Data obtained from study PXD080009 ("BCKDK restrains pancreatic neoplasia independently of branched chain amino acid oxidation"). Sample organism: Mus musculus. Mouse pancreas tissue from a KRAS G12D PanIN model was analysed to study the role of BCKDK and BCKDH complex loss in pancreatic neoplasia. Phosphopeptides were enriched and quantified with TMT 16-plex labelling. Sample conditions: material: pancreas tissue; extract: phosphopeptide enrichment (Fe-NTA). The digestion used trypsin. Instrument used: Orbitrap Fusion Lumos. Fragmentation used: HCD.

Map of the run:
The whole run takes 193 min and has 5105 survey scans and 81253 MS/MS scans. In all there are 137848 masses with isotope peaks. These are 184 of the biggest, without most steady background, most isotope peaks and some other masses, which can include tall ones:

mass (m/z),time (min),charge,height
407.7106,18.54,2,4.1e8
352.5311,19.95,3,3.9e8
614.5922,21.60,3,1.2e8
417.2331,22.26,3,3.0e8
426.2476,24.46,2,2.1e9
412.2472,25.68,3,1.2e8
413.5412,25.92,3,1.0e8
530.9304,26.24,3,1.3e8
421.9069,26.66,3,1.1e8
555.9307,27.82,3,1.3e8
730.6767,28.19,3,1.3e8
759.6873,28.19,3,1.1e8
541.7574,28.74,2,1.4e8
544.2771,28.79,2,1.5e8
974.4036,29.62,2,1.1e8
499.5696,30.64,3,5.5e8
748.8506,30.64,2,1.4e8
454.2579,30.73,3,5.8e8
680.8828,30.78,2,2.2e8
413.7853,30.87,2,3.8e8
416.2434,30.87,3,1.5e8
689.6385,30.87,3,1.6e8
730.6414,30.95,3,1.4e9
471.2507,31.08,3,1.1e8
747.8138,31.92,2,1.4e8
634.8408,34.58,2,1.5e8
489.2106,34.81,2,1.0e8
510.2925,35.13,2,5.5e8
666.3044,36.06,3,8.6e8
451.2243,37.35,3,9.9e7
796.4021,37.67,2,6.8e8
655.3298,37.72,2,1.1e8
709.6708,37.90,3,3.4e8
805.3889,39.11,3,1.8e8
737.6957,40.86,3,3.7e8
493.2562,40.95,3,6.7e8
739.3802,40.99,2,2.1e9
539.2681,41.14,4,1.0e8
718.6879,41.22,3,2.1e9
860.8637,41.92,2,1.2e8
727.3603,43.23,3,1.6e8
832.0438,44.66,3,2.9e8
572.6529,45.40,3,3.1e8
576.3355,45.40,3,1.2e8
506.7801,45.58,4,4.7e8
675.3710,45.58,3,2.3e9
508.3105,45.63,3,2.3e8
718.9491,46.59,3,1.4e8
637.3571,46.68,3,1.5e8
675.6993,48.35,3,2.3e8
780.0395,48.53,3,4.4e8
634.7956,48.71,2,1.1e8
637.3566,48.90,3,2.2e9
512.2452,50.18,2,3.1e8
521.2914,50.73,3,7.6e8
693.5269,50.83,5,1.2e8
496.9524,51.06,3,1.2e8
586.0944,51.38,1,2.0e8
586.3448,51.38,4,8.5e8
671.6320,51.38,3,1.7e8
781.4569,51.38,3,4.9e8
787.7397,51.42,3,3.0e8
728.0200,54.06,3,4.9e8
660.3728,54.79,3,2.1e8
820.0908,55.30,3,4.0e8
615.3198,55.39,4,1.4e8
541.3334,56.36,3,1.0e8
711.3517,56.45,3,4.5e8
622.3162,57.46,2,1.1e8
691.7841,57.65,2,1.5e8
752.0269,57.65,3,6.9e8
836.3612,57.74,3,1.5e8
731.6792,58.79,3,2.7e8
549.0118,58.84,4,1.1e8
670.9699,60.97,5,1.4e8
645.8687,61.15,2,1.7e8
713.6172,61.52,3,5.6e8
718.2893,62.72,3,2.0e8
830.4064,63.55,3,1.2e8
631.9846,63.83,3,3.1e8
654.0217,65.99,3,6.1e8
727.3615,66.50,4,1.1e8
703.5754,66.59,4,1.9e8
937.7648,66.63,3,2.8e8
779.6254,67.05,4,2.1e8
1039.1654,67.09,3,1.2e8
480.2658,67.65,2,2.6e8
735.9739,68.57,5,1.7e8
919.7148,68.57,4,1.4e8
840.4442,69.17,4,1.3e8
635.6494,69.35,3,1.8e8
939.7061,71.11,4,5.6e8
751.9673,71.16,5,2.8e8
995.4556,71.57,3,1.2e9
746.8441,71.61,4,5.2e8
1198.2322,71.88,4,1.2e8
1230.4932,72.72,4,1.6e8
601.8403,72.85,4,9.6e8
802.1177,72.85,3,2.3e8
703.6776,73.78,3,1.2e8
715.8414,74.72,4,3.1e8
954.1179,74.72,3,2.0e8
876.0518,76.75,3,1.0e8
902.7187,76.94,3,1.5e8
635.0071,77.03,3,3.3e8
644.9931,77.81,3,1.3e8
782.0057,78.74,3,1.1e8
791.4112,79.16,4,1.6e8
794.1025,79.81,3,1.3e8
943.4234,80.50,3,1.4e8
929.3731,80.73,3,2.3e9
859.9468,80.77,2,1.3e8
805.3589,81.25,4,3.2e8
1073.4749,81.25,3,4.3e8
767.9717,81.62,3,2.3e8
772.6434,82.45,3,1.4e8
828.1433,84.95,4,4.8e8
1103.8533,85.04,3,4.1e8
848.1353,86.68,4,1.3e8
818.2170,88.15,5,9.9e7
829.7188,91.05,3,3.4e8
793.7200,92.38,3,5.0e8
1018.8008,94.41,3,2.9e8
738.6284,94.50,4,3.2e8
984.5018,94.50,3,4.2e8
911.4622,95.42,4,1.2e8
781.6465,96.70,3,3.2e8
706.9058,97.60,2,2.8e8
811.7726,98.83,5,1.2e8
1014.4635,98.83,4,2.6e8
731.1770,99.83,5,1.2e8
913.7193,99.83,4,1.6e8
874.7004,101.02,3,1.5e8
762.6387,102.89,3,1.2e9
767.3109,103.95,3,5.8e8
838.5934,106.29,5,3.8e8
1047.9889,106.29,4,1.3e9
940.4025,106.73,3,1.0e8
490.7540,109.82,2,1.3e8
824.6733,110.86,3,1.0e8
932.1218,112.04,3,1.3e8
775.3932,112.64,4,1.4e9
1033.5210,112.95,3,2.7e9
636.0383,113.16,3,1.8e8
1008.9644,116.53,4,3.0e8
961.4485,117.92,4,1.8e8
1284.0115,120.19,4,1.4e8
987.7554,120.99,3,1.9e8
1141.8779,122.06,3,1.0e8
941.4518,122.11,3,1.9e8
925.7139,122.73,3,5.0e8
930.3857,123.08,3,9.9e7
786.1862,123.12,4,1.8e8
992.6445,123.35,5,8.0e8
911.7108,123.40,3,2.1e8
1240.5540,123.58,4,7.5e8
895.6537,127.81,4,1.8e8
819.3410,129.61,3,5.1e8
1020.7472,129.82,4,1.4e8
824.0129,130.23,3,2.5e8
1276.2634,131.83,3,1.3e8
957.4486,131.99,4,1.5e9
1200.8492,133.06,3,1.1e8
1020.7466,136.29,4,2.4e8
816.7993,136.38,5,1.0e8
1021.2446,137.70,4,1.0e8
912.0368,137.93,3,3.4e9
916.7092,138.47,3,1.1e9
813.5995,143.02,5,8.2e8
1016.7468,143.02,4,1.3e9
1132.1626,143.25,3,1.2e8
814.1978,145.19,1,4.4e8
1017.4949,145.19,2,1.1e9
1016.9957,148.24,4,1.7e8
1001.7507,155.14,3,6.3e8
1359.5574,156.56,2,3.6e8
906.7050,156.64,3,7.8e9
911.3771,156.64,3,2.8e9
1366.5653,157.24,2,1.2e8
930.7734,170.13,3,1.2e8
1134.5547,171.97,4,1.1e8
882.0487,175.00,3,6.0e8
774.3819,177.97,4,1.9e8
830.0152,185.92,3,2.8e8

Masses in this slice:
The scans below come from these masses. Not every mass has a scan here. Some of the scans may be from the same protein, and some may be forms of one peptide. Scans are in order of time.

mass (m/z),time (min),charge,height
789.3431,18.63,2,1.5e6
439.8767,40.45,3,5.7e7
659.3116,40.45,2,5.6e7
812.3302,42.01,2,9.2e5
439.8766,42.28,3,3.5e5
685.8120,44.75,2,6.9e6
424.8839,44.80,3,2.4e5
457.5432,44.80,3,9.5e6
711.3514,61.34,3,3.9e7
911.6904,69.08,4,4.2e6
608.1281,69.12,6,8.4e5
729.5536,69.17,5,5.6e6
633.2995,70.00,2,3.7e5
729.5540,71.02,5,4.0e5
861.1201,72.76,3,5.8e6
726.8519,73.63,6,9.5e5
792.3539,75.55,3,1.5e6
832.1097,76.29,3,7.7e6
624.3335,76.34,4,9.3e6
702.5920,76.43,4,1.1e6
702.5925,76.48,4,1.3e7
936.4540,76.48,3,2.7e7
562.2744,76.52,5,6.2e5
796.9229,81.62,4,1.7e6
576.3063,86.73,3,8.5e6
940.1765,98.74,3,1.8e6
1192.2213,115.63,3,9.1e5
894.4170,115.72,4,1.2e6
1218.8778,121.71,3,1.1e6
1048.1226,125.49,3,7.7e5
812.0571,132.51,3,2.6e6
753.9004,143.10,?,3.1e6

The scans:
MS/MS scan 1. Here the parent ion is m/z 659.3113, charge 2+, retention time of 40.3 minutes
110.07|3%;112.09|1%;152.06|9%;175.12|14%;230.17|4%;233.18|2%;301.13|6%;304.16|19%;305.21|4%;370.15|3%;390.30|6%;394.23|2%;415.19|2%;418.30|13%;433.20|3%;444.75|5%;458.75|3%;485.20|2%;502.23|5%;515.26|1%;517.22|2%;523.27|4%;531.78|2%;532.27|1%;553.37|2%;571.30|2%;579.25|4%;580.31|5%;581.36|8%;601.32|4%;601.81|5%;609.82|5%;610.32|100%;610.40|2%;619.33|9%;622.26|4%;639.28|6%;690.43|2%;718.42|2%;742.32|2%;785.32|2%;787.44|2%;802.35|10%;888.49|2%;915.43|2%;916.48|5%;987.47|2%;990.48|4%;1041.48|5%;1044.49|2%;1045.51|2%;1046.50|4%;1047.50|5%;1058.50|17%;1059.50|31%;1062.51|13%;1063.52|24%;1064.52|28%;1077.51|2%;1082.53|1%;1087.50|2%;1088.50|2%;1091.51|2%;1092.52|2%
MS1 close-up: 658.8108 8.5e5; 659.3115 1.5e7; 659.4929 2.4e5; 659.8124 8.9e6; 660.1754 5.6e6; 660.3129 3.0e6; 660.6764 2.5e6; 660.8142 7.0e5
Proposed peptide: [TMTpro]-IYHS[Phospho]EER 99%
Identified fragments: imm H = 110.07, imm R-NH3 = 112.09, y1 = 175.12, internal YH = 301.13, y2 = 304.16, intact tag = 305.21, a1 = 390.30, b4-H3PO4++ = 394.23, y3-H2O = 415.19, b1 = 418.30, y3 = 433.20, b5-H3PO4++ = 458.75, y4-H3PO4 = 502.23, b6-H3PO4++ = 523.27, a2 = 553.37, b2 = 581.36, prec-H3PO4++ = 610.32, y5-H3PO4 = 639.28, a3 = 690.43, b3 = 718.42, b4-H3PO4 = 787.44, y6-H3PO4 = 802.35, b5-H3PO4 = 916.48

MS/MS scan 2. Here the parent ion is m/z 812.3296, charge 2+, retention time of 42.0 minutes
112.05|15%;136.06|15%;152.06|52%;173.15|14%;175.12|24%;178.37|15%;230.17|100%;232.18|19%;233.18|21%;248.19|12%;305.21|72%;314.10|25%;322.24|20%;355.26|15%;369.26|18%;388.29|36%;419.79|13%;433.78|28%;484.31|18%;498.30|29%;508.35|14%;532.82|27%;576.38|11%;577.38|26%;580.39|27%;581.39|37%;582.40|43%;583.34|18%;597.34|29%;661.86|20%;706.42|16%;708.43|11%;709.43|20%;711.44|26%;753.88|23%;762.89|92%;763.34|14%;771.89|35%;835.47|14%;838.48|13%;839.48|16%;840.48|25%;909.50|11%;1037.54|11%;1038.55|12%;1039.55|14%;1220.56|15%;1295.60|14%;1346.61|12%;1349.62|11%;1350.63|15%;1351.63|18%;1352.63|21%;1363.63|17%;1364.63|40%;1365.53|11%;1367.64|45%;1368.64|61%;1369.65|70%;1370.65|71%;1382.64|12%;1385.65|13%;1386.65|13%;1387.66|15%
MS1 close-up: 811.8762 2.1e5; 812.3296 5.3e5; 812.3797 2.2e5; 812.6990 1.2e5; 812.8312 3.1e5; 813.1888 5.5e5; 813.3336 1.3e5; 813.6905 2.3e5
Proposed peptide: [TMTpro]-MES[Phospho]TEENEDR 40% / [TMTpro]-MEST[Phospho]EENEDR 15%
The fragments leave the site open.
Identified fragments under the best match: y1 = 175.12, intact tag = 305.21, prec-H3PO4++ = 763.34

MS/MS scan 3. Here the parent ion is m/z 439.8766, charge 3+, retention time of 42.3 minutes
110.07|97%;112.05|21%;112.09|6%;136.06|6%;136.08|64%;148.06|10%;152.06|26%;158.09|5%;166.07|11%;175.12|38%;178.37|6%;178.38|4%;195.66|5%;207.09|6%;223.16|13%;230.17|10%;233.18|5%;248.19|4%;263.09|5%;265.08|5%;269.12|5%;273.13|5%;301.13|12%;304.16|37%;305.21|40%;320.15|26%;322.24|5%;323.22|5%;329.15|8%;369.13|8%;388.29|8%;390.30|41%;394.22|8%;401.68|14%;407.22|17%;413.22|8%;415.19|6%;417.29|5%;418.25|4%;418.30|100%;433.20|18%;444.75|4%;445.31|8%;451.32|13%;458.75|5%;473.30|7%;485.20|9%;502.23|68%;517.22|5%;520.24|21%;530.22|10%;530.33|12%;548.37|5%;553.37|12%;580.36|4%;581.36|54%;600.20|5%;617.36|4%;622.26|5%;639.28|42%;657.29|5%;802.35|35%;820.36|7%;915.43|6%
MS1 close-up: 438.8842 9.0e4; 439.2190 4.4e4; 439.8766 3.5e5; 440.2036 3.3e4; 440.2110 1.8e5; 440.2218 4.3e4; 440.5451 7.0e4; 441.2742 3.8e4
Same neutral mass as scan 1, in a different charge state, but 2 min later. Shared peaks include that scan's b1, b2, y1, y2 and y3.
Proposed peptide: [TMTpro]-IYHS[Phospho]EER 99%
Identified fragments: imm H = 110.07, imm R-NH3 = 112.09, imm Y = 136.08, y1-NH3 = 158.09, y1 = 175.12, internal YH-CO = 273.13, internal YH = 301.13, y2 = 304.16, intact tag = 305.21, y5-H3PO4++ = 320.15, y5++ = 369.13, a1 = 390.30, b4-H3PO4++ = 394.22, y6-H3PO4++ = 401.68, prec-H3PO4+++ = 407.22, y3-H2O = 415.19, b1 = 418.30, y3 = 433.20, b5-H3PO4++ = 458.75, y4-H3PO4 = 502.23, a2 = 553.37, b2 = 581.36, y4 = 600.20, y5-H3PO4 = 639.28, y6-H3PO4 = 802.35

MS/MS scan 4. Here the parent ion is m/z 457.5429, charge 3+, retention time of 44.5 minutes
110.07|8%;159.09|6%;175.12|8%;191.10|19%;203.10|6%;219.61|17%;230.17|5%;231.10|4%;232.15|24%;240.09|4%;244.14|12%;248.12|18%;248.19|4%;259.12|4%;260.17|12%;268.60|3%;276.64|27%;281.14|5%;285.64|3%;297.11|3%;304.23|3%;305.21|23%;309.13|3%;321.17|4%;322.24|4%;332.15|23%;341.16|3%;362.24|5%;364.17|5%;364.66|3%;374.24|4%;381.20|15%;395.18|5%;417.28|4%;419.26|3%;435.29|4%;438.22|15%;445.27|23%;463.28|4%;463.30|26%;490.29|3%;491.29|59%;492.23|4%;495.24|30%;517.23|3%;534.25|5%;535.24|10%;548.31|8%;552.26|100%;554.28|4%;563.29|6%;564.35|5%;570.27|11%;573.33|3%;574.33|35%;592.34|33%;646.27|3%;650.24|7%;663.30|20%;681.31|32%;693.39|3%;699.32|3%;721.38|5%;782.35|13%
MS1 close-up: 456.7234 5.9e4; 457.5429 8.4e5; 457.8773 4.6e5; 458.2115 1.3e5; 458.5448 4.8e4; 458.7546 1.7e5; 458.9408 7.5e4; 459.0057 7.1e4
Proposed peptide: [TMTpro]-WTEGGGHS[Phospho]R 99%
Identified fragments: imm H = 110.07, imm W = 159.09, y1 = 175.12, y3-H3PO4++ = 191.10, internal TE-CO = 203.10, y4-H3PO4++ = 219.61, internal TE = 231.10, y3++ = 240.09, y2-H3PO4 = 244.14, y5-H3PO4++ = 248.12, y4++ = 268.60, y6-H3PO4++ = 276.64, y5++ = 297.11, intact tag = 305.21, internal GGGH = 309.13, y7-H3PO4++ = 341.16, y3-H3PO4 = 381.20, y4-H3PO4 = 438.22, a1 = 463.30, b1 = 491.29, y5-H3PO4 = 495.24, y6-H3PO4 = 552.26, a2 = 564.35, b2-H2O = 574.33, b2 = 592.34, y6 = 650.24, y7-H3PO4 = 681.31, a3 = 693.39, b3 = 721.38, y8-H3PO4 = 782.35

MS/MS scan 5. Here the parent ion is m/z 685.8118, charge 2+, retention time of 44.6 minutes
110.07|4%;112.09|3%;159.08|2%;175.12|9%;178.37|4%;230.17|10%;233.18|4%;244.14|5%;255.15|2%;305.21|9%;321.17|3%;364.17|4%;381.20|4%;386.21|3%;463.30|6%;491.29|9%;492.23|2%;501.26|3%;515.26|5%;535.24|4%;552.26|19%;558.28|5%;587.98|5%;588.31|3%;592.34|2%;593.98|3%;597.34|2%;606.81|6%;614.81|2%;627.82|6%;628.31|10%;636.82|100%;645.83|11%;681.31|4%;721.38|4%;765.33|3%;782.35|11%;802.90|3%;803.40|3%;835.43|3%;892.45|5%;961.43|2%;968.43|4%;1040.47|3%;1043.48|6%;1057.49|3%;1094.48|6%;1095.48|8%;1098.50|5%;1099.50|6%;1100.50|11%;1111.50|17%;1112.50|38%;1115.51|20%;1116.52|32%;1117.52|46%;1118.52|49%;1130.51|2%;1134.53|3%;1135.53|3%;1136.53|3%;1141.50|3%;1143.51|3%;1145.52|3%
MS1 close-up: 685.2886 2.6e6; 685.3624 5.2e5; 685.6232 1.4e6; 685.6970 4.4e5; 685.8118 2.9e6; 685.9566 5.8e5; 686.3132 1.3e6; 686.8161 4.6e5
The same neutral mass as scan 4, at another charge and at about the same time. The peaks in common include that scan's b1, b2, b3 and y1.
Proposed peptide: [TMTpro]-WTEGGGHS[Phospho]R 99%
Identified fragments: imm H = 110.07, imm R-NH3 = 112.09, y1 = 175.12, y2-H3PO4 = 244.14, intact tag = 305.21, y3-H3PO4 = 381.20, a1 = 463.30, b1 = 491.29, b7++ = 515.26, y6-H3PO4 = 552.26, b2 = 592.34, prec-H3PO4++ = 636.82, y7-H3PO4 = 681.31, b3 = 721.38, y8-H3PO4 = 782.35, b5 = 835.43, b6 = 892.45

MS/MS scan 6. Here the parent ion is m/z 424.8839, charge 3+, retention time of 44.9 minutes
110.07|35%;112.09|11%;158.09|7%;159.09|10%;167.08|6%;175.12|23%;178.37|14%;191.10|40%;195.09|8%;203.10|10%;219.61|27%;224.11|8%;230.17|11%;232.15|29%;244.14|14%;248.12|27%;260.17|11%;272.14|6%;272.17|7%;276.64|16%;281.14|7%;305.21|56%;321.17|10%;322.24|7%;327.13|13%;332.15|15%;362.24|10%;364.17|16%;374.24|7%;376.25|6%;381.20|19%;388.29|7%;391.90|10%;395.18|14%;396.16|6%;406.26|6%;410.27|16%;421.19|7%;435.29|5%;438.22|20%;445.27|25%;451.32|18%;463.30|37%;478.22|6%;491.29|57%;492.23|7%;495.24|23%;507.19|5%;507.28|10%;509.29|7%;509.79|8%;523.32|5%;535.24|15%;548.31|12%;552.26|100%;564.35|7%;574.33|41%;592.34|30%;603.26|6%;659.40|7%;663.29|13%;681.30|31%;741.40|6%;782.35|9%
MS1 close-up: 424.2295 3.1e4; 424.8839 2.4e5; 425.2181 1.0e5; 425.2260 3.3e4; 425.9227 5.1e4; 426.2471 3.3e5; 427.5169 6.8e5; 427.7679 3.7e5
Relative to scan 4, this peptide measures about 97.98 Da lighter. Recurring here: that scan's b1, b2 and y1. Moved by the same mass, divided by the ion's charge: that scan's y3++ to 191.10, y4++ to 219.61, y5++ to 248.12, y6 to 552.26.
Proposed peptide: [TMTpro]-WTEGGGHS[Dehydrated]R 90%
Identified fragments: imm H = 110.07, imm R-NH3 = 112.09, y1-NH3 = 158.09, imm W = 159.09, y1 = 175.12, y3++ = 191.10, internal GH = 195.09, y4++ = 219.61, y2 = 244.14, y5++ = 248.12, y6++ = 276.64, intact tag = 305.21, y7-H2O++ = 332.15, y3-NH3 = 364.17, y3 = 381.20, y4-NH3 = 421.19, y4 = 438.22, a1 = 463.30, y5-NH3 = 478.22, b1 = 491.29, y5 = 495.24, y6-NH3 = 535.24, y6 = 552.26, a2 = 564.35, b2-H2O = 574.33, b2 = 592.34, y7-H2O = 663.29, y7 = 681.30, y8 = 782.35

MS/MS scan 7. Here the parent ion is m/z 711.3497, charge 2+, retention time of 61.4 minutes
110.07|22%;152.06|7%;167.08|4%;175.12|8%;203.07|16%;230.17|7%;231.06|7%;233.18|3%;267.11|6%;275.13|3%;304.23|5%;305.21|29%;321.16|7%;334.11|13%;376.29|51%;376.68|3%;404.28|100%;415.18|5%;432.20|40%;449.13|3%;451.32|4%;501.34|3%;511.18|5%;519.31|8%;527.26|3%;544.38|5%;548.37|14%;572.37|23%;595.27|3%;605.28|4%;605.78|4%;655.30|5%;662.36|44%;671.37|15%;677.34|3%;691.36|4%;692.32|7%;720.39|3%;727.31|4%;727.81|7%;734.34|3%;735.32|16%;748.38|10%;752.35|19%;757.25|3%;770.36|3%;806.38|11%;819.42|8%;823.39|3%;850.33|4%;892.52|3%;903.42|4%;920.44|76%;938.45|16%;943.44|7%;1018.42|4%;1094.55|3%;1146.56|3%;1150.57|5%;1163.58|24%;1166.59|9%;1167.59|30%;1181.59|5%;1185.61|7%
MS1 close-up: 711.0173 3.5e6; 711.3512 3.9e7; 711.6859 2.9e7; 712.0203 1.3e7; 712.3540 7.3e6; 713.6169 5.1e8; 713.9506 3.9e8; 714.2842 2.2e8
Proposed peptide: [TMTpro]-VPAPPGS[Phospho]PC[Carbamidomethyl]R 99%
Identified fragments: y1 = 175.12, intact tag = 305.21, a1 = 376.29, y7-H3PO4++ = 376.68, b1 = 404.28, y3-NH3 = 415.18, y3 = 432.20, b2 = 501.34, a3 = 544.38, b3 = 572.37, y6-H3PO4 = 655.30, prec-H3PO4++ = 662.36, y7-H3PO4 = 752.35, y8-H3PO4 = 823.39, y7 = 850.33, b7-H3PO4 = 892.52, y9-H3PO4 = 920.44, y9 = 1018.42

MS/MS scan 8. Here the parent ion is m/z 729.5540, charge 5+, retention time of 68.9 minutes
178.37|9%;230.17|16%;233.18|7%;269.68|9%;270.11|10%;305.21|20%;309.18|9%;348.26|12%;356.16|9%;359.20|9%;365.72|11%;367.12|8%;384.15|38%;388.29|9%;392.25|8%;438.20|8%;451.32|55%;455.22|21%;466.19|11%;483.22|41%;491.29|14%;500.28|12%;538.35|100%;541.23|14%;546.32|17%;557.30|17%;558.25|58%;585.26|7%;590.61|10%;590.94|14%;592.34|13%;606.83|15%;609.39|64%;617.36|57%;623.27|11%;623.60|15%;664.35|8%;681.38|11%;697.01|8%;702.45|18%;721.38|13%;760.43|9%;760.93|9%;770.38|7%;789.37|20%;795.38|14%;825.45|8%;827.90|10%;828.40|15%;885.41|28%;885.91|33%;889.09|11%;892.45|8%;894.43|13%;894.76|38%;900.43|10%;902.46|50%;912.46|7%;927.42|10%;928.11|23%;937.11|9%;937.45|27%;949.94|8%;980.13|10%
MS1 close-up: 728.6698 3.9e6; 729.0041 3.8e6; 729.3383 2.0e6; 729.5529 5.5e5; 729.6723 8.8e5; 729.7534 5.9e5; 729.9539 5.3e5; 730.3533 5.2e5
Against scan 5, this peptide measures about 2273.12 Da heavier. Recurring here: that scan's b1, b2, b3 and b6.
Proposed peptide: [TMTpro]-WTEGGGHS[Phospho]REGVDDQESLRPSNQQASK[TMTpro] 99%
Identified fragments: y2++ = 269.68, intact tag = 305.21, y1 = 451.32, b1 = 491.29, y2 = 538.35, b2 = 592.34, y3 = 609.39, b14+++ = 623.27, b14+++ iso1 = 623.60, b3 = 721.38, y11++ = 760.43, y11++ iso1 = 760.93, b12-H3PO4++ = 770.38, b13-H3PO4++ = 827.90, b13-H3PO4++ iso1 = 828.40, b14-H3PO4++ = 885.41, b14-H3PO4++ iso1 = 885.91, b6 = 892.45, y22+++ = 937.11, y22+++ iso1 = 937.45

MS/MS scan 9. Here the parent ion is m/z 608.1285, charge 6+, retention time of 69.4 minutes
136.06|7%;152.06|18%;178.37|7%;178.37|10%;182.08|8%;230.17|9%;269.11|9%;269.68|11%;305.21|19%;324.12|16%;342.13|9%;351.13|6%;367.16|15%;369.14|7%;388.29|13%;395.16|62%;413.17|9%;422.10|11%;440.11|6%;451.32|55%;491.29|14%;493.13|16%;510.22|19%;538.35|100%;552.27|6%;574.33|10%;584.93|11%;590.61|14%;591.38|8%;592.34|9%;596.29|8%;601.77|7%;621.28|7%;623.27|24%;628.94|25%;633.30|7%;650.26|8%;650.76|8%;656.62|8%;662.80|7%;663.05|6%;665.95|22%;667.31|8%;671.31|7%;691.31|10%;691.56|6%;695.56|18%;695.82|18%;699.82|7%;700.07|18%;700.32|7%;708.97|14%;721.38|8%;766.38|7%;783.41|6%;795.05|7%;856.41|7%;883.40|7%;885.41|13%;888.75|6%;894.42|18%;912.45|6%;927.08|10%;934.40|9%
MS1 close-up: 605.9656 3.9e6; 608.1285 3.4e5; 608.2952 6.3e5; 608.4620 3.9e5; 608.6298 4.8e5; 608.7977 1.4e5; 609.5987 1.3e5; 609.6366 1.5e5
The same neutral mass as scan 8, in a different charge state. The peaks in common include that scan's b1, b2, b3, b14+++, y1, y2 and y2++.
Proposed peptide: [TMTpro]-WTEGGGHS[Phospho]REGVDDQESLRPSNQQASK[TMTpro] 80%
Identified fragments: y2++ = 269.68, intact tag = 305.21, y1 = 451.32, b1 = 491.29, y2 = 538.35, b2-H2O = 574.33, b13+++ = 584.93, y3-H2O = 591.38, b2 = 592.34, b14+++ = 623.27, b15+++ = 665.95, b16+++ = 708.97, b3 = 721.38, b14-H3PO4++ = 885.41, b22+++ = 927.08, b14++ = 934.40

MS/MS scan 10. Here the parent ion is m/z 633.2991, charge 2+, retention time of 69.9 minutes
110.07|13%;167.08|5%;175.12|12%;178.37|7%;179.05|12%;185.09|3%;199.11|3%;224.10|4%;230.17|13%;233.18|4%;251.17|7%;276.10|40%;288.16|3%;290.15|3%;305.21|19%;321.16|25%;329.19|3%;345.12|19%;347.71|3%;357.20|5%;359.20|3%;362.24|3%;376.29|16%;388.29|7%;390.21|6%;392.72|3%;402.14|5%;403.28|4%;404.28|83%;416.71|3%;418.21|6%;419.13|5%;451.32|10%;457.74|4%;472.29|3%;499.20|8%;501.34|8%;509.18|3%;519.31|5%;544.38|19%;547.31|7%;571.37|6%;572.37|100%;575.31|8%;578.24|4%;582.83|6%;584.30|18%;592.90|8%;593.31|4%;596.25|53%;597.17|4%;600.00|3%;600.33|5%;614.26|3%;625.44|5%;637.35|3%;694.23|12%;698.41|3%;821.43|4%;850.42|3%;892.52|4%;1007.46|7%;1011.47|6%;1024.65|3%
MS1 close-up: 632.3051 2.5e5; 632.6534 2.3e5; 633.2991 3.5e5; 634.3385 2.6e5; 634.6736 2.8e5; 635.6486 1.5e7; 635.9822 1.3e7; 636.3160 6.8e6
Compared with scan 7, this peptide measures about 156.10 Da lighter. The peaks in common include that scan's b1, b2 and b3. Shifted by that mass: scan 7's y3 to 276.10 (y2 here), y7 to 694.23 (y6 here).
Proposed peptide: [TMTpro]-VPAPPGS[Phospho]PC[Carbamidomethyl] 99%
Identified fragments: y1 = 179.05, y2 = 276.10, intact tag = 305.21, y3-H3PO4 = 345.12, a1 = 376.29, y4-H3PO4 = 402.14, b1 = 404.28, internal PPGS[Phospho] = 419.13, y5-H3PO4 = 499.20, b2 = 501.34, a3 = 544.38, b3 = 572.37, y6-H3PO4 = 596.25, y5 = 597.17, y6 = 694.23, b7-H3PO4 = 892.52

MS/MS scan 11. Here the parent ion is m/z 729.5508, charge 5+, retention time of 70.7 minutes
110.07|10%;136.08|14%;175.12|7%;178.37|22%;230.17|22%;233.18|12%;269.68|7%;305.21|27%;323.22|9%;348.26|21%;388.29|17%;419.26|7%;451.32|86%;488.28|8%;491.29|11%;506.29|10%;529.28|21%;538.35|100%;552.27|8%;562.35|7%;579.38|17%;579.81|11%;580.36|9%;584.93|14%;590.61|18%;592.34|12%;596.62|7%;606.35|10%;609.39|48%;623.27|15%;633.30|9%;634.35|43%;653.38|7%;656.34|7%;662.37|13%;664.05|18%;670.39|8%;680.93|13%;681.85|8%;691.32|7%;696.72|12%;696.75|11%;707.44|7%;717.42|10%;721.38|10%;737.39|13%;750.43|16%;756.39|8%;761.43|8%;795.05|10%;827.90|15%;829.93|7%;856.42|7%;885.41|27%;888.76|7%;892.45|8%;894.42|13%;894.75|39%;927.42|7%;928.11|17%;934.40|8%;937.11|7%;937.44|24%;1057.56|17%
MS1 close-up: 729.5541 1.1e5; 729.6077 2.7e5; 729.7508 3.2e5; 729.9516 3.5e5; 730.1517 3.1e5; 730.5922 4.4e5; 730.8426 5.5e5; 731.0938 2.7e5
The same precursor as scan 8, but 2 min later. The peaks in common include scan 8's b3, b6, b14+++, y1, y2, y2++, y3 and y22+++.
Proposed peptide: [TMTpro]-WTEGGGHS[Phospho]REGVDDQESLRPSNQQASK[TMTpro] 90%
Identified fragments: imm H = 110.07, y2++ = 269.68, intact tag = 305.21, y1 = 451.32, b1 = 491.29, y2 = 538.35, b13+++ = 584.93, b2 = 592.34, y3 = 609.39, b14+++ = 623.27, b3 = 721.38, b13-H3PO4++ = 827.90, b14-H3PO4++ = 885.41, b6 = 892.45, b14++ = 934.40, y22+++ = 937.11

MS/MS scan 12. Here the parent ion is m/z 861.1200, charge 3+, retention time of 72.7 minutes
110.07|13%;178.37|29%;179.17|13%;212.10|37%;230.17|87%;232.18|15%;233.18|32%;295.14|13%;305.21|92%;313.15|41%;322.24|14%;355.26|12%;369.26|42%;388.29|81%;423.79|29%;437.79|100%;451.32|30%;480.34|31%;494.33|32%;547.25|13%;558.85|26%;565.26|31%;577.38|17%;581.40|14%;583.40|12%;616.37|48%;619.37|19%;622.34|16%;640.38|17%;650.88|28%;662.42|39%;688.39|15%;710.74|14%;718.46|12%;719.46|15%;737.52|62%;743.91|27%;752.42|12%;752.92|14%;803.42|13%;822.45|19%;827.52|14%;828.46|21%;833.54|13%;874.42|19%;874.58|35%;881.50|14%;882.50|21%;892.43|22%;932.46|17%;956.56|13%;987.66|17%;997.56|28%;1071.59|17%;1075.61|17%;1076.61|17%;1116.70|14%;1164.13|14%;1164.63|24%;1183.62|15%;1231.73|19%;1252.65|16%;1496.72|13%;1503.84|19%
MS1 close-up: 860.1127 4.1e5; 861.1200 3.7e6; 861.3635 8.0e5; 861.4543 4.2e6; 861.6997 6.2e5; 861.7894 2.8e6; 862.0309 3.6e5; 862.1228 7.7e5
Proposed peptide: [TMTpro]-K[TMTpro]HIEDS[Phospho]GEK[TMTpro]PNTFS 99%
Identified fragments: imm H = 110.07, internal PNT-H2O = 295.14, intact tag = 305.21, internal PNT = 313.15, b1++ = 369.26, b2++ = 437.79, b3++ = 494.33, y5-H2O = 547.25, b4++ = 558.85, y5 = 565.26, b5++ = 616.37, internal GEK[TMTpro] = 619.37, b6-H3PO4++ = 650.88, b1 = 737.52, b8-H3PO4++ = 743.91, prec-H3PO4+++ = 828.46, b2 = 874.58, b3 = 987.66, y6 = 997.56, b4 = 1116.70, y8 = 1183.62, b5 = 1231.73, y9-H3PO4 = 1252.65, y11-H3PO4 = 1496.72

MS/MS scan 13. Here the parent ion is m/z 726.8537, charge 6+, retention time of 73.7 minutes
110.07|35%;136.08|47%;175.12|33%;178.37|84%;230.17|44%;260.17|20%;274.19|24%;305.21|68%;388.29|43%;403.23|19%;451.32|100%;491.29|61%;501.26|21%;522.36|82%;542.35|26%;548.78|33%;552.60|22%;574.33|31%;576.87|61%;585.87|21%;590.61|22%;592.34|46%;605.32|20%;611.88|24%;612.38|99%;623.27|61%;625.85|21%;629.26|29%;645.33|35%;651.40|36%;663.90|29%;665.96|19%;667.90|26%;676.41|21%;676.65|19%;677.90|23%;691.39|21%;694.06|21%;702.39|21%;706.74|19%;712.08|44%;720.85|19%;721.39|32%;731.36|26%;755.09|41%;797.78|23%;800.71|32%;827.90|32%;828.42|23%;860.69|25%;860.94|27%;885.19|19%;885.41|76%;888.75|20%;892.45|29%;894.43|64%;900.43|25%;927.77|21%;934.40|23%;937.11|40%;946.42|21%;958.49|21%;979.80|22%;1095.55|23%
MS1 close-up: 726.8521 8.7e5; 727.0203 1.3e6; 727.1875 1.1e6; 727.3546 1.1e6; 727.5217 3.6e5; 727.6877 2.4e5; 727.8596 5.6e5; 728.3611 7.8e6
Against scan 8, the neutral mass is about 712.34 Da heavier. The peaks in common include scan 8's b1, b2, b3, b6, b14+++ and y1. Moved by the same mass, divided by the ion's charge: scan 8's y2++ to 625.85 (y5++ here).
Proposed peptide: [TMTpro]-WTEGGGHS[Phospho]REGVDDQESLRPSNQQAS[Phospho]K[TMTpro]EAK[TMTpro] 55% / [TMTpro]-WTEGGGHS[Phospho]REGVDDQES[Phospho]LRPSNQQASK[TMTpro]EAK[TMTpro] 25% / [TMTpro]-WTEGGGHS[Phospho]REGVDDQESLRPS[Phospho]NQQASK[TMTpro]EAK[TMTpro] 15%
The fragments leave the site open.
Identified fragments under the best match: imm H = 110.07, intact tag = 305.21, y1 = 451.32, b1 = 491.29, y2 = 522.36, y4++ = 542.35, b2-H2O = 574.33, y5-H3PO4++ = 576.87, b2 = 592.34, y6-H3PO4++ = 612.38, b14+++ = 623.27, y5++ = 625.85, y3 = 651.40, b15+++ = 665.96, y7-H3PO4++ = 676.41, b11-H3PO4++ = 720.85, b3 = 721.39, b13-H3PO4++ = 827.90, b14-H3PO4++ = 885.41, b6 = 892.45, b14++ = 934.40

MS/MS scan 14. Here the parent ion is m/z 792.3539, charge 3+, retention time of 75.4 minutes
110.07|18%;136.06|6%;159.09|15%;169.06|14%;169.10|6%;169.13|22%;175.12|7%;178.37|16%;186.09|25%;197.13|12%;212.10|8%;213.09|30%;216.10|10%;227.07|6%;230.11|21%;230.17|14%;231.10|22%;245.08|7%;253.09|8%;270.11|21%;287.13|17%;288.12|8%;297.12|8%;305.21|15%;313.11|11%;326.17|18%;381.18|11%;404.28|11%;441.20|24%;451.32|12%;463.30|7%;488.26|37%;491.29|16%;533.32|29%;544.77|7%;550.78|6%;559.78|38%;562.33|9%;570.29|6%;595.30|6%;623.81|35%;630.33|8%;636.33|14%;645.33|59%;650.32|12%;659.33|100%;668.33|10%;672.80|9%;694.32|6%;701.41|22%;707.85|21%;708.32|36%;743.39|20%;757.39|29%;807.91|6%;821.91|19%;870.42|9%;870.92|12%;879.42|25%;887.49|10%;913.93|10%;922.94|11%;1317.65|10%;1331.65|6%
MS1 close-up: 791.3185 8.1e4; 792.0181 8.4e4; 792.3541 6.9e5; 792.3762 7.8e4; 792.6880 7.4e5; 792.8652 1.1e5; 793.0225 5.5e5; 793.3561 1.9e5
Proposed peptide: [TMTpro]-WAS[Phospho]SREDAGAPVEDSQGQT 50% / [TMTpro]-WASS[Phospho]REDAGAPVEDSQGQT 45%
The fragments leave the site open.
Identified fragments under the best match: imm W = 159.09, internal AP = 169.10, internal PV-CO = 169.13, internal QG = 186.09, internal PV = 197.13, internal SQ = 216.10, internal ED-H2O = 227.07, y2-H2O = 230.11, y2-NH3 = 231.10, internal ED = 245.08, y3-H2O = 287.13, y3-NH3 = 288.12, intact tag = 305.21, internal PVE = 326.17, internal PVED = 441.20, a1 = 463.30, b1 = 491.29, b7-H3PO4++ = 559.78, b2 = 562.33, b8-H3PO4++ = 595.30, b9-H3PO4++ = 623.81, b10-H3PO4++ = 659.33, b9++ = 672.80, b11-H3PO4++ = 707.85, b10++ = 708.32, b12-H3PO4++ = 757.39, b13-H3PO4++ = 821.91, b14-H3PO4++ = 879.42, b15-H3PO4++ = 922.94, b10-H3PO4 = 1317.65

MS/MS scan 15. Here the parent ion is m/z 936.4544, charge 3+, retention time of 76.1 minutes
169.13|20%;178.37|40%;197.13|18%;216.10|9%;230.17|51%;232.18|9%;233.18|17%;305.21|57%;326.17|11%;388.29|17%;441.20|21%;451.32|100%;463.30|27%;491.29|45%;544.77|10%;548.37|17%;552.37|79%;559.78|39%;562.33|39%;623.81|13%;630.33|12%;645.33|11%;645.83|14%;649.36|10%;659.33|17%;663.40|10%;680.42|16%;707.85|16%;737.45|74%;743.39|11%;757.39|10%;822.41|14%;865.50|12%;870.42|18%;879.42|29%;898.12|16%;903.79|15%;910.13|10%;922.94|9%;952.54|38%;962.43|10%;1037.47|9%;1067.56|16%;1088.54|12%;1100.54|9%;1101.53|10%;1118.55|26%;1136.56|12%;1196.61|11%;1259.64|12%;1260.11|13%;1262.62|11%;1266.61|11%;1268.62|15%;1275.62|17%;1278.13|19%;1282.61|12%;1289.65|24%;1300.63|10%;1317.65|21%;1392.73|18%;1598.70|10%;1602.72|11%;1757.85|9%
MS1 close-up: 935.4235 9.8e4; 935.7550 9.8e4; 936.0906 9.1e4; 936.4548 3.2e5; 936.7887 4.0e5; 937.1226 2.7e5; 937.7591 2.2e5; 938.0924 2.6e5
Proposed peptide: [TMTpro]-WASS[Phospho]REDAGAPVEDSQGQTK[TMTpro] 95%
Identified fragments: internal PV-CO = 169.13, internal PV = 197.13, internal SQ = 216.10, intact tag = 305.21, internal PVE = 326.17, internal PVED = 441.20, y1 = 451.32, a1 = 463.30, b1 = 491.29, y2 = 552.37, b7-H3PO4++ = 559.78, b2 = 562.33, b9-H3PO4++ = 623.81, b3 = 649.36, b10-H3PO4++ = 659.33, y3-NH3 = 663.40, y3 = 680.42, b11-H3PO4++ = 707.85, y4 = 737.45, b12-H3PO4++ = 757.39, y5 = 865.50, b14-H3PO4++ = 879.42, prec-H3PO4+++ = 903.79, b15-H3PO4++ = 922.94, y6 = 952.54, y7 = 1067.56, b7-H3PO4 = 1118.55, y8 = 1196.61, b10-H3PO4 = 1317.65, y10 = 1392.73, b14-H3PO4 = 1757.85

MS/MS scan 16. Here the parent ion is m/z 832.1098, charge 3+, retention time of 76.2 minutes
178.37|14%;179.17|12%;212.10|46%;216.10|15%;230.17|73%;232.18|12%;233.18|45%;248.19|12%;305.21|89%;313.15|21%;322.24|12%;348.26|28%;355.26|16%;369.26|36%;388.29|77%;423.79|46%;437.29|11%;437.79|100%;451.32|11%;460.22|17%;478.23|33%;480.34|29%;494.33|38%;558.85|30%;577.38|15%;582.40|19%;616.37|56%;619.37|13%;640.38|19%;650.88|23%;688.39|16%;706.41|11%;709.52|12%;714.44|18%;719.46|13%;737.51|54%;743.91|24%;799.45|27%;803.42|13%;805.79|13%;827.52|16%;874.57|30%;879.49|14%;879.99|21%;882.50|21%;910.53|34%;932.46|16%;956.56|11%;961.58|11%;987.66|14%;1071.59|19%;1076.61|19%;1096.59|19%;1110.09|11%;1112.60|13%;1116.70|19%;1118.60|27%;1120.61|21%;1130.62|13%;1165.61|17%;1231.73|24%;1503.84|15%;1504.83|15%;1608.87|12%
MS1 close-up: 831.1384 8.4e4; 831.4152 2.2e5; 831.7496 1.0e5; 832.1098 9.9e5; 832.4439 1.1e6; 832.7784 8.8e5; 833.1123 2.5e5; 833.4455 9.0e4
Compared with scan 12, the neutral mass is about 87.03 Da lighter. Recurring here: that scan's b2, b2++, b3, b3++, b4, b4++, b5 and b5++. Moved by the same mass: that scan's y5 to 478.23 (y4 here), y6 to 910.53 (y5 here), y8 to 1096.59 (y7 here).
Proposed peptide: [TMTpro]-K[TMTpro]HIEDS[Phospho]GEK[TMTpro]PNTF 99%
Identified fragments: intact tag = 305.21, internal PNT = 313.15, b1++ = 369.26, b2++ = 437.79, y4-H2O = 460.22, y4 = 478.23, b3++ = 494.33, b4++ = 558.85, b5++ = 616.37, internal GEK[TMTpro] = 619.37, b6-H3PO4++ = 650.88, a1 = 709.52, b1 = 737.51, b8-H3PO4++ = 743.91, prec-H3PO4+++ = 799.45, b2 = 874.57, y5 = 910.53, b3 = 987.66, y7 = 1096.59, b4 = 1116.70, y8-H3PO4 = 1165.61, b5 = 1231.73

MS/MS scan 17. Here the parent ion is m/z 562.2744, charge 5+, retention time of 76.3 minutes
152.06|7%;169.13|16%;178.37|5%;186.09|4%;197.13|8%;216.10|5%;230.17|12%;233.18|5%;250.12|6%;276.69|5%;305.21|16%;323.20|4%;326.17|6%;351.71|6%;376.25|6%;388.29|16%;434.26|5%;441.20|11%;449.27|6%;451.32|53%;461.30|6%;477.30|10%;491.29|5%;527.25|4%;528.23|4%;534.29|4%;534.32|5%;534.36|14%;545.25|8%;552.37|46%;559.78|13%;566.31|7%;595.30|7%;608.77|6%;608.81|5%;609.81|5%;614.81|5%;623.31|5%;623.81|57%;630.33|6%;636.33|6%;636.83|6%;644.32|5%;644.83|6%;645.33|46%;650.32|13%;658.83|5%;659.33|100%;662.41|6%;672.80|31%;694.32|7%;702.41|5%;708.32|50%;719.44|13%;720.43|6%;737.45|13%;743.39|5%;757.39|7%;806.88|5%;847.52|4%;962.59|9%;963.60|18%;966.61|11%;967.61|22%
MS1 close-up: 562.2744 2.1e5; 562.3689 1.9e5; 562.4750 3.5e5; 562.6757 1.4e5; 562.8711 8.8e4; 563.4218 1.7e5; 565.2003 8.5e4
Same neutral mass as scan 15, in a different charge state and at about the same time. A modification may sit on another residue here, which would move the fragments between the two sites. The peaks in common include that scan's b1, y1, y2 and y4.
Proposed peptide: [TMTpro]-WAS[Phospho]SREDAGAPVEDSQGQTK[TMTpro] 60% / [TMTpro]-WASS[Phospho]REDAGAPVEDSQGQTK[TMTpro] 40%
The fragments leave the site open.
Identified fragments under the best match: internal PV-CO = 169.13, internal QG = 186.09, internal PV = 197.13, internal SQ = 216.10, y2++ = 276.69, intact tag = 305.21, internal PVE = 326.17, internal PVED = 441.20, y1 = 451.32, b1 = 491.29, internal PVEDS = 528.23, y2-H2O = 534.36, y2 = 552.37, b7-H3PO4++ = 559.78, b8-H3PO4++ = 595.30, b7++ = 608.77, b9-H3PO4++ = 623.81, b10-H3PO4++ = 659.33, y3-H2O = 662.41, b9++ = 672.80, b10++ = 708.32, y4-H2O = 719.44, y4-NH3 = 720.43, y4 = 737.45, b12-H3PO4++ = 757.39

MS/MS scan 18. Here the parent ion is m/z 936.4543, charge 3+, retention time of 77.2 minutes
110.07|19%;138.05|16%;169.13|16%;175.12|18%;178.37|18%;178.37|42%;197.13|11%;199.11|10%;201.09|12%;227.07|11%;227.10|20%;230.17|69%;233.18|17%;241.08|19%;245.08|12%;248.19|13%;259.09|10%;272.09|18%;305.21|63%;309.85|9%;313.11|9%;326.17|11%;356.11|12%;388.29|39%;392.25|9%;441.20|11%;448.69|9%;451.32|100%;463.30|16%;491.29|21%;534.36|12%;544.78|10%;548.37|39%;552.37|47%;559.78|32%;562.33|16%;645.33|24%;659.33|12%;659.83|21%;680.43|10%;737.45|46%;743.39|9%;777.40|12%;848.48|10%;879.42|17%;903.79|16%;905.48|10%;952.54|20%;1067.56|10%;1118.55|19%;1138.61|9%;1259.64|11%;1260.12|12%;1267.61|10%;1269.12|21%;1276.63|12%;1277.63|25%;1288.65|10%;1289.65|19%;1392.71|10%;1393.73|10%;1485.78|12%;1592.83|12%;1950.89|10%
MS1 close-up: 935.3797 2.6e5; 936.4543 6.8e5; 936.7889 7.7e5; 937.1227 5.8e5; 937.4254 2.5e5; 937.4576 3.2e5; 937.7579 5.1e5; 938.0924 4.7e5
Same precursor as scan 15. A modification may sit on another residue here, which would move the fragments between the two sites. The peaks in common include scan 15's b1, b2, y1, y2, y3, y4, y6 and y7.
Proposed peptide: [TMTpro]-WAS[Phospho]SREDAGAPVEDSQGQTK[TMTpro] 50% / [TMTpro]-WASS[Phospho]REDAGAPVEDSQGQTK[TMTpro] 45%
The fragments leave the site open.
Identified fragments under the best match: intact tag = 305.21, internal PVE = 326.17, internal PVED = 441.20, y1 = 451.32, a1 = 463.30, b1 = 491.29, y2-H2O = 534.36, y2 = 552.37, b7-H3PO4++ = 559.78, b2 = 562.33, b10-H3PO4++ = 659.33, y3 = 680.43, y4 = 737.45, y5-NH3 = 848.48, b14-H3PO4++ = 879.42, prec-H3PO4+++ = 903.79, y6 = 952.54, y7 = 1067.56, b7-H3PO4 = 1118.55

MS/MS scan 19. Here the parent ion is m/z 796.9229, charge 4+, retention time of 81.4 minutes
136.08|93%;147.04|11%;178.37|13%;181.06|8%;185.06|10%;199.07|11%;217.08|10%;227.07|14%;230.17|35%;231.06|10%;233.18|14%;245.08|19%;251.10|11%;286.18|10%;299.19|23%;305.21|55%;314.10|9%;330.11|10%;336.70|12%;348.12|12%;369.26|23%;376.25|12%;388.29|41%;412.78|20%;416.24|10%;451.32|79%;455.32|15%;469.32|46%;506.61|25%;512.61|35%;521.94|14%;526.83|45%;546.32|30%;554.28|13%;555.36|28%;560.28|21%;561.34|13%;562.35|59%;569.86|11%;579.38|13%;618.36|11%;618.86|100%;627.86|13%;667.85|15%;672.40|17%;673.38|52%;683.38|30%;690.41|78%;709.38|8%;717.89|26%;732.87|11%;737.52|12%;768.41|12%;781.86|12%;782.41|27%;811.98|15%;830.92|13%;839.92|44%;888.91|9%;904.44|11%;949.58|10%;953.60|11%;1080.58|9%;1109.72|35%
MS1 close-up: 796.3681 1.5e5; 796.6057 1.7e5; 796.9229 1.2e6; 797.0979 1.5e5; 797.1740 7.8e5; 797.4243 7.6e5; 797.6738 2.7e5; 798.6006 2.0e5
Proposed peptide: [TMTpro]-ATS[Phospho]PPHLDGTSNPESTVPEK[TMTpro]K[TMTpro] 80% / [TMTpro]-AT[Phospho]SPPHLDGTSNPESTVPEK[TMTpro]K[TMTpro] 5%
The fragments leave the site open.
Identified fragments under the best match: intact tag = 305.21, b1 = 376.25, y1 = 451.32, b3-H3PO4 = 546.32, y4++ = 555.36, b12-H3PO4++ = 732.87, b12++ = 781.86, y9++ = 811.98, y4 = 1109.72

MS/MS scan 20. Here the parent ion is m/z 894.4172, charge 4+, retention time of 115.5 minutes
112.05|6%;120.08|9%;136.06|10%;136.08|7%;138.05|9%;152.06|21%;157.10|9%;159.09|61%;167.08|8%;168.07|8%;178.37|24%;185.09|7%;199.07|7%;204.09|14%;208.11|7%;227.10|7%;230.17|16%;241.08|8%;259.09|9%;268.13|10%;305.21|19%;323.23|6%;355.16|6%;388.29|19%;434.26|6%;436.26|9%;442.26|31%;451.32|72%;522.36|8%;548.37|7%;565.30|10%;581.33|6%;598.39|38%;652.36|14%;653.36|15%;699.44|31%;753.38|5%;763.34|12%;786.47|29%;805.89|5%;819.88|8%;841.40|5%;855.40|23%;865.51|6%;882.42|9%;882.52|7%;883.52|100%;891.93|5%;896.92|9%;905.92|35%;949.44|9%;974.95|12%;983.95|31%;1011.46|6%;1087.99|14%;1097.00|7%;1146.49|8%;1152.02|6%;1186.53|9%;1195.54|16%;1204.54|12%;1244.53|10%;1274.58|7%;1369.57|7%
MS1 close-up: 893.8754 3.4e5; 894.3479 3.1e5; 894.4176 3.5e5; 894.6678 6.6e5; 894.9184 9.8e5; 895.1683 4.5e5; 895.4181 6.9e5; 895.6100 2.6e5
Proposed peptide: [TMTpro]-MESTEENEDRLATSS[Phospho]PEQSWPSTFK[TMTpro] 90%
Identified fragments: imm F = 120.08, internal PS-CO = 157.10, imm W = 159.09, internal PS-H2O = 167.08, internal PS = 185.09, internal PE = 227.10, internal EE-H2O = 241.08, internal EE = 259.09, intact tag = 305.21, internal PEQ = 355.16, b1 = 436.26, y5++ = 442.26, y1 = 451.32, b2 = 565.30, y2 = 598.39, y3 = 699.44, b4 = 753.38, b10++ = 763.34, y4 = 786.47, b11++ = 819.88, b12++ = 855.40, y5-H2O = 865.51, b5 = 882.42, y5 = 883.52, b13-H2O++ = 896.92, b13++ = 905.92, b14++ = 949.44, b15-H3PO4++ = 983.95, b6 = 1011.46, b17-H3PO4++ = 1097.00, b19-H3PO4++ = 1204.54, b19-H2O++ = 1244.53, b9 = 1369.57

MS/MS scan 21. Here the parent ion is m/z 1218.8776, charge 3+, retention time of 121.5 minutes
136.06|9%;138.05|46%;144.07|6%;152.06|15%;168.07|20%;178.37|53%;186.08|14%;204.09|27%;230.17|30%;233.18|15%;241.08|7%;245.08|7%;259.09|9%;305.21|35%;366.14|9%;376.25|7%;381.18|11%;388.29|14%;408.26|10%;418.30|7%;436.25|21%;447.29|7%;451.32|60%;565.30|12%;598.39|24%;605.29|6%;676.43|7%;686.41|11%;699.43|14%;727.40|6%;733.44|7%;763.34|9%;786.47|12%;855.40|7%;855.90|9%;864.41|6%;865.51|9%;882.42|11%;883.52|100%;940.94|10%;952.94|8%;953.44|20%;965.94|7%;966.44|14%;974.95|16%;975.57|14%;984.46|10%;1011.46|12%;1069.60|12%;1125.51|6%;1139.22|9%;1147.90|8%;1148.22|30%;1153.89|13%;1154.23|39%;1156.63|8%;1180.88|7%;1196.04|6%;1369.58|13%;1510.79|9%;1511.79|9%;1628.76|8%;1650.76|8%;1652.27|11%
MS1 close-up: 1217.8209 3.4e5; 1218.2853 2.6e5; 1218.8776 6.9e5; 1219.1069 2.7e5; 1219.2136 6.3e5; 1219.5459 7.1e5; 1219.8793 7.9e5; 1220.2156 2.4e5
Relative to scan 20, the neutral mass is about 79.97 Da heavier. Recurring here: scan 20's b9, b10++, b12++, y1, y2, y3, y4 and y5.
Proposed peptide: [TMTpro]-MESTEENEDRLATS[Phospho]S[Phospho]PEQSWPSTFK[TMTpro] 65% / [TMTpro]-MESTEENEDRLAT[Phospho]SS[Phospho]PEQSWPSTFK[TMTpro] 25% / [TMTpro]-MESTEENEDRLAT[Phospho]S[Phospho]SPEQSWPSTFK[TMTpro] 5%
The fragments leave the site open.
Identified fragments under the best match: intact tag = 305.21, a1 = 408.26, b1 = 436.25, y1 = 451.32, b2 = 565.30, y2 = 598.39, y3 = 699.43, b10++ = 763.34, y4 = 786.47, b12++ = 855.40, b12++ iso1 = 855.90, b5-H2O = 864.41, y5-H2O = 865.51, b5 = 882.42, y5 = 883.52, b6 = 1011.46, y6 = 1069.60, b7 = 1125.51, y7 = 1156.63, b9 = 1369.58, y10 = 1510.79, y10 iso1 = 1511.79

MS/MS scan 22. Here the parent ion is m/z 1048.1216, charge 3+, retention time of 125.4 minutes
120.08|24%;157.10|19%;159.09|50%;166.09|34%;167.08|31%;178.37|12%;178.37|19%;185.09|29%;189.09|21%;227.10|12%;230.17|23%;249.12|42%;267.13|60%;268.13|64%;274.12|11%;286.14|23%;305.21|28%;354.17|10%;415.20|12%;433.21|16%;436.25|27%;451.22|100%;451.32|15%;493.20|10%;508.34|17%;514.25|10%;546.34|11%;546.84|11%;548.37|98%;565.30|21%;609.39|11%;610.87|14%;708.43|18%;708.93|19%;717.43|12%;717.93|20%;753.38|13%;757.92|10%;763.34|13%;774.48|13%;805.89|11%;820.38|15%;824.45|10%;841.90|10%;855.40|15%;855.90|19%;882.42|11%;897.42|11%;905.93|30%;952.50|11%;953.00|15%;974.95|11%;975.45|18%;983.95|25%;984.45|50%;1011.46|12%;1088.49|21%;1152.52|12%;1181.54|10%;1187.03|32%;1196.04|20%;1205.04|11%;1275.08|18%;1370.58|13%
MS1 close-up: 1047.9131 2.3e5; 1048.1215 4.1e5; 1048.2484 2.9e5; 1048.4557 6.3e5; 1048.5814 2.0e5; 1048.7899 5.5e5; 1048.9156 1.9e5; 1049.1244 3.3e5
Relative to scan 20, the neutral mass is about 432.30 Da lighter. Shared peaks include that scan's b1, b2, b4, b5, b6, b10++, b12++ and b13++. Moved by the same mass: scan 20's y2 to 166.09 (y1 here), y3 to 267.13 (y2 here), y4 to 354.17 (y3 here), y5 to 451.22 (y4 here).
Proposed peptide: [TMTpro]-MESTEENEDRLATSS[Phospho]PEQSWPSTF 80% / [TMTpro]-MESTEENEDRLATS[Phospho]SPEQSWPSTF 15%
The fragments leave the site open.
Identified fragments under the best match: imm F = 120.08, imm W = 159.09, y1 = 166.09, y2-H2O = 249.12, y2 = 267.13, internal PST-H2O = 268.13, internal PST = 286.14, intact tag = 305.21, y3 = 354.17, y4-H2O = 433.21, b1 = 436.25, y4 = 451.22, b2 = 565.30, b4 = 753.38, b10++ = 763.34, b12++ = 855.40, b12++ iso1 = 855.90, b5 = 882.42, b13-NH3++ = 897.42, b13++ = 905.93, b15-H3PO4++ = 983.95, b15-H3PO4++ iso1 = 984.45, b6 = 1011.46

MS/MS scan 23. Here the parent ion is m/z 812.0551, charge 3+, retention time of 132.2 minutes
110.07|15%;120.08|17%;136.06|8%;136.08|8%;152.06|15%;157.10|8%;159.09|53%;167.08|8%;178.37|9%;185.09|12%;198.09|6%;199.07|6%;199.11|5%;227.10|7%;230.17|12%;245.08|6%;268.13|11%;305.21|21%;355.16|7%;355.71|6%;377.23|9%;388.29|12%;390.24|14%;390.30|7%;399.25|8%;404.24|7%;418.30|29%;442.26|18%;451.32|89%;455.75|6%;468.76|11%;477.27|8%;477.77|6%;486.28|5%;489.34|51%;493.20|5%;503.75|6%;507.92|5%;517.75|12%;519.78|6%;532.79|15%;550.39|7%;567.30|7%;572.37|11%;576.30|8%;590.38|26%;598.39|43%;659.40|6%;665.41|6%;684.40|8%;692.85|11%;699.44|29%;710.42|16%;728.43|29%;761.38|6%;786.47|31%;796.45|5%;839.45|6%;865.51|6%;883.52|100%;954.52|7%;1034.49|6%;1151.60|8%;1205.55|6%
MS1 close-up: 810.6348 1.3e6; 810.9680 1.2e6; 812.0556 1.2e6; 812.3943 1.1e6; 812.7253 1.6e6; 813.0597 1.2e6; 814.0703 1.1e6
Relative to scan 20, this peptide measures about 1140.50 Da lighter. The peaks in common include scan 20's y1, y2, y3, y4, y5 and y5++.
Proposed peptide: [TMTpro]-LATS[Phospho]S[Phospho]PEQSWPSTFK[TMTpro] 70% / [TMTpro]-LATSS[Phospho]PEQS[Phospho]WPSTFK[TMTpro] 20% / [TMTpro]-LATS[Phospho]SPEQS[Phospho]WPSTFK[TMTpro] 5%
The fragments leave the site open.
Identified fragments under the best match: imm F = 120.08, internal PS-CO = 157.10, imm W = 159.09, internal PS-H2O = 167.08, internal PS = 185.09, internal PE-CO = 199.11, internal PE = 227.10, intact tag = 305.21, internal PEQ = 355.16, a1 = 390.30, b1 = 418.30, y5++ = 442.26, y1 = 451.32, b2 = 489.34, b3-H2O = 572.37, b3 = 590.38, y2 = 598.39, b4-H3PO4 = 659.40, y3 = 699.44, y4 = 786.47, y5-H2O = 865.51, y5 = 883.52

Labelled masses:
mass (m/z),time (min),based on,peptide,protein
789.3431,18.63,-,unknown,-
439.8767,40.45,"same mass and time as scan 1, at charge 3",[TMTpro]-IYHS[Phospho]EER,Chgb
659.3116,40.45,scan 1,[TMTpro]-IYHS[Phospho]EER,Chgb
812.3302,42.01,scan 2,[TMTpro]-MES[Phospho]TEENEDR (only a guess),"Pml, if the peptide is right"
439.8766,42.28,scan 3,[TMTpro]-IYHS[Phospho]EER,Chgb
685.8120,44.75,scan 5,[TMTpro]-WTEGGGHS[Phospho]R,Chgb
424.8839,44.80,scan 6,[TMTpro]-WTEGGGHS[Dehydrated]R,Chgb
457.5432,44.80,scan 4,[TMTpro]-WTEGGGHS[Phospho]R,Chgb
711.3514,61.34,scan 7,[TMTpro]-VPAPPGS[Phospho]PC[Carbamidomethyl]R,Pml
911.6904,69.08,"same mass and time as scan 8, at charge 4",[TMTpro]-WTEGGGHS[Phospho]REGVDDQESLRPSNQQASK[TMTpro],Chgb
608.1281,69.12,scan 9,[TMTpro]-WTEGGGHS[Phospho]REGVDDQESLRPSNQQASK[TMTpro] (uncertain),"Chgb, if the peptide is right"
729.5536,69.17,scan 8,[TMTpro]-WTEGGGHS[Phospho]REGVDDQESLRPSNQQASK[TMTpro],Chgb
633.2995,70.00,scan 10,[TMTpro]-VPAPPGS[Phospho]PC[Carbamidomethyl],Pml
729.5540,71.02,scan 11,[TMTpro]-WTEGGGHS[Phospho]REGVDDQESLRPSNQQASK[TMTpro],Chgb
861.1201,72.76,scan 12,[TMTpro]-K[TMTpro]HIEDS[Phospho]GEK[TMTpro]PNTFS,Chgb
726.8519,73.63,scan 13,[TMTpro]-WTEGGGHS[Phospho]REGVDDQESLRPSNQQAS[Phospho]K[TMTpro]EAK[TMTpro] (site uncertain),Chgb
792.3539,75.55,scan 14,[TMTpro]-WAS[Phospho]SREDAGAPVEDSQGQT (site uncertain),Chgb
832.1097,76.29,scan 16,[TMTpro]-K[TMTpro]HIEDS[Phospho]GEK[TMTpro]PNTF,Chgb
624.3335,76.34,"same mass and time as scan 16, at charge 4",[TMTpro]-K[TMTpro]HIEDS[Phospho]GEK[TMTpro]PNTF,Chgb
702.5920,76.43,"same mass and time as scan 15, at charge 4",[TMTpro]-WASS[Phospho]REDAGAPVEDSQGQTK[TMTpro],Chgb
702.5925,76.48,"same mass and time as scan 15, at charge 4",[TMTpro]-WASS[Phospho]REDAGAPVEDSQGQTK[TMTpro],Chgb
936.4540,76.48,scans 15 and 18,[TMTpro]-WASS[Phospho]REDAGAPVEDSQGQTK[TMTpro],Chgb
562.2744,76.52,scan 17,[TMTpro]-WAS[Phospho]SREDAGAPVEDSQGQTK[TMTpro] (site uncertain),Chgb
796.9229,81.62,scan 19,[TMTpro]-ATS[Phospho]PPHLDGTSNPESTVPEK[TMTpro]K[TMTpro] (site uncertain),Pml
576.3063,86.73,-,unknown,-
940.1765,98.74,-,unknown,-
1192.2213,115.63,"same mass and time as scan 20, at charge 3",[TMTpro]-MESTEENEDRLATSS[Phospho]PEQSWPSTFK[TMTpro],Pml
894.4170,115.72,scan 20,[TMTpro]-MESTEENEDRLATSS[Phospho]PEQSWPSTFK[TMTpro],Pml
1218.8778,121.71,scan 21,[TMTpro]-MESTEENEDRLATS[Phospho]S[Phospho]PEQSWPSTFK[TMTpro] (site uncertain),Pml
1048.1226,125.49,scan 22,[TMTpro]-MESTEENEDRLATSS[Phospho]PEQSWPSTF (site uncertain),Pml
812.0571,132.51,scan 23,[TMTpro]-LATS[Phospho]S[Phospho]PEQSWPSTFK[TMTpro] (site uncertain),Pml
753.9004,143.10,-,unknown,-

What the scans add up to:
- Scans 1, 3, 4, 5, 6, 8, 11, 12, 13, 14, 15, 16, 17 and 18: 8 peptides of Secretogranin-1 (Chgb, P16014). These scans cover residues 97-116, 122-158 and 185-198 of its 677 residues. Scan 9 may belong here too.
- Scans 7, 10, 19, 20, 21, 22 and 23: 6 peptides of Protein PML (Pml, Q60953). These scans cover residues 11-20 and 501-546 of its 885 residues. Scan 2 may belong here too.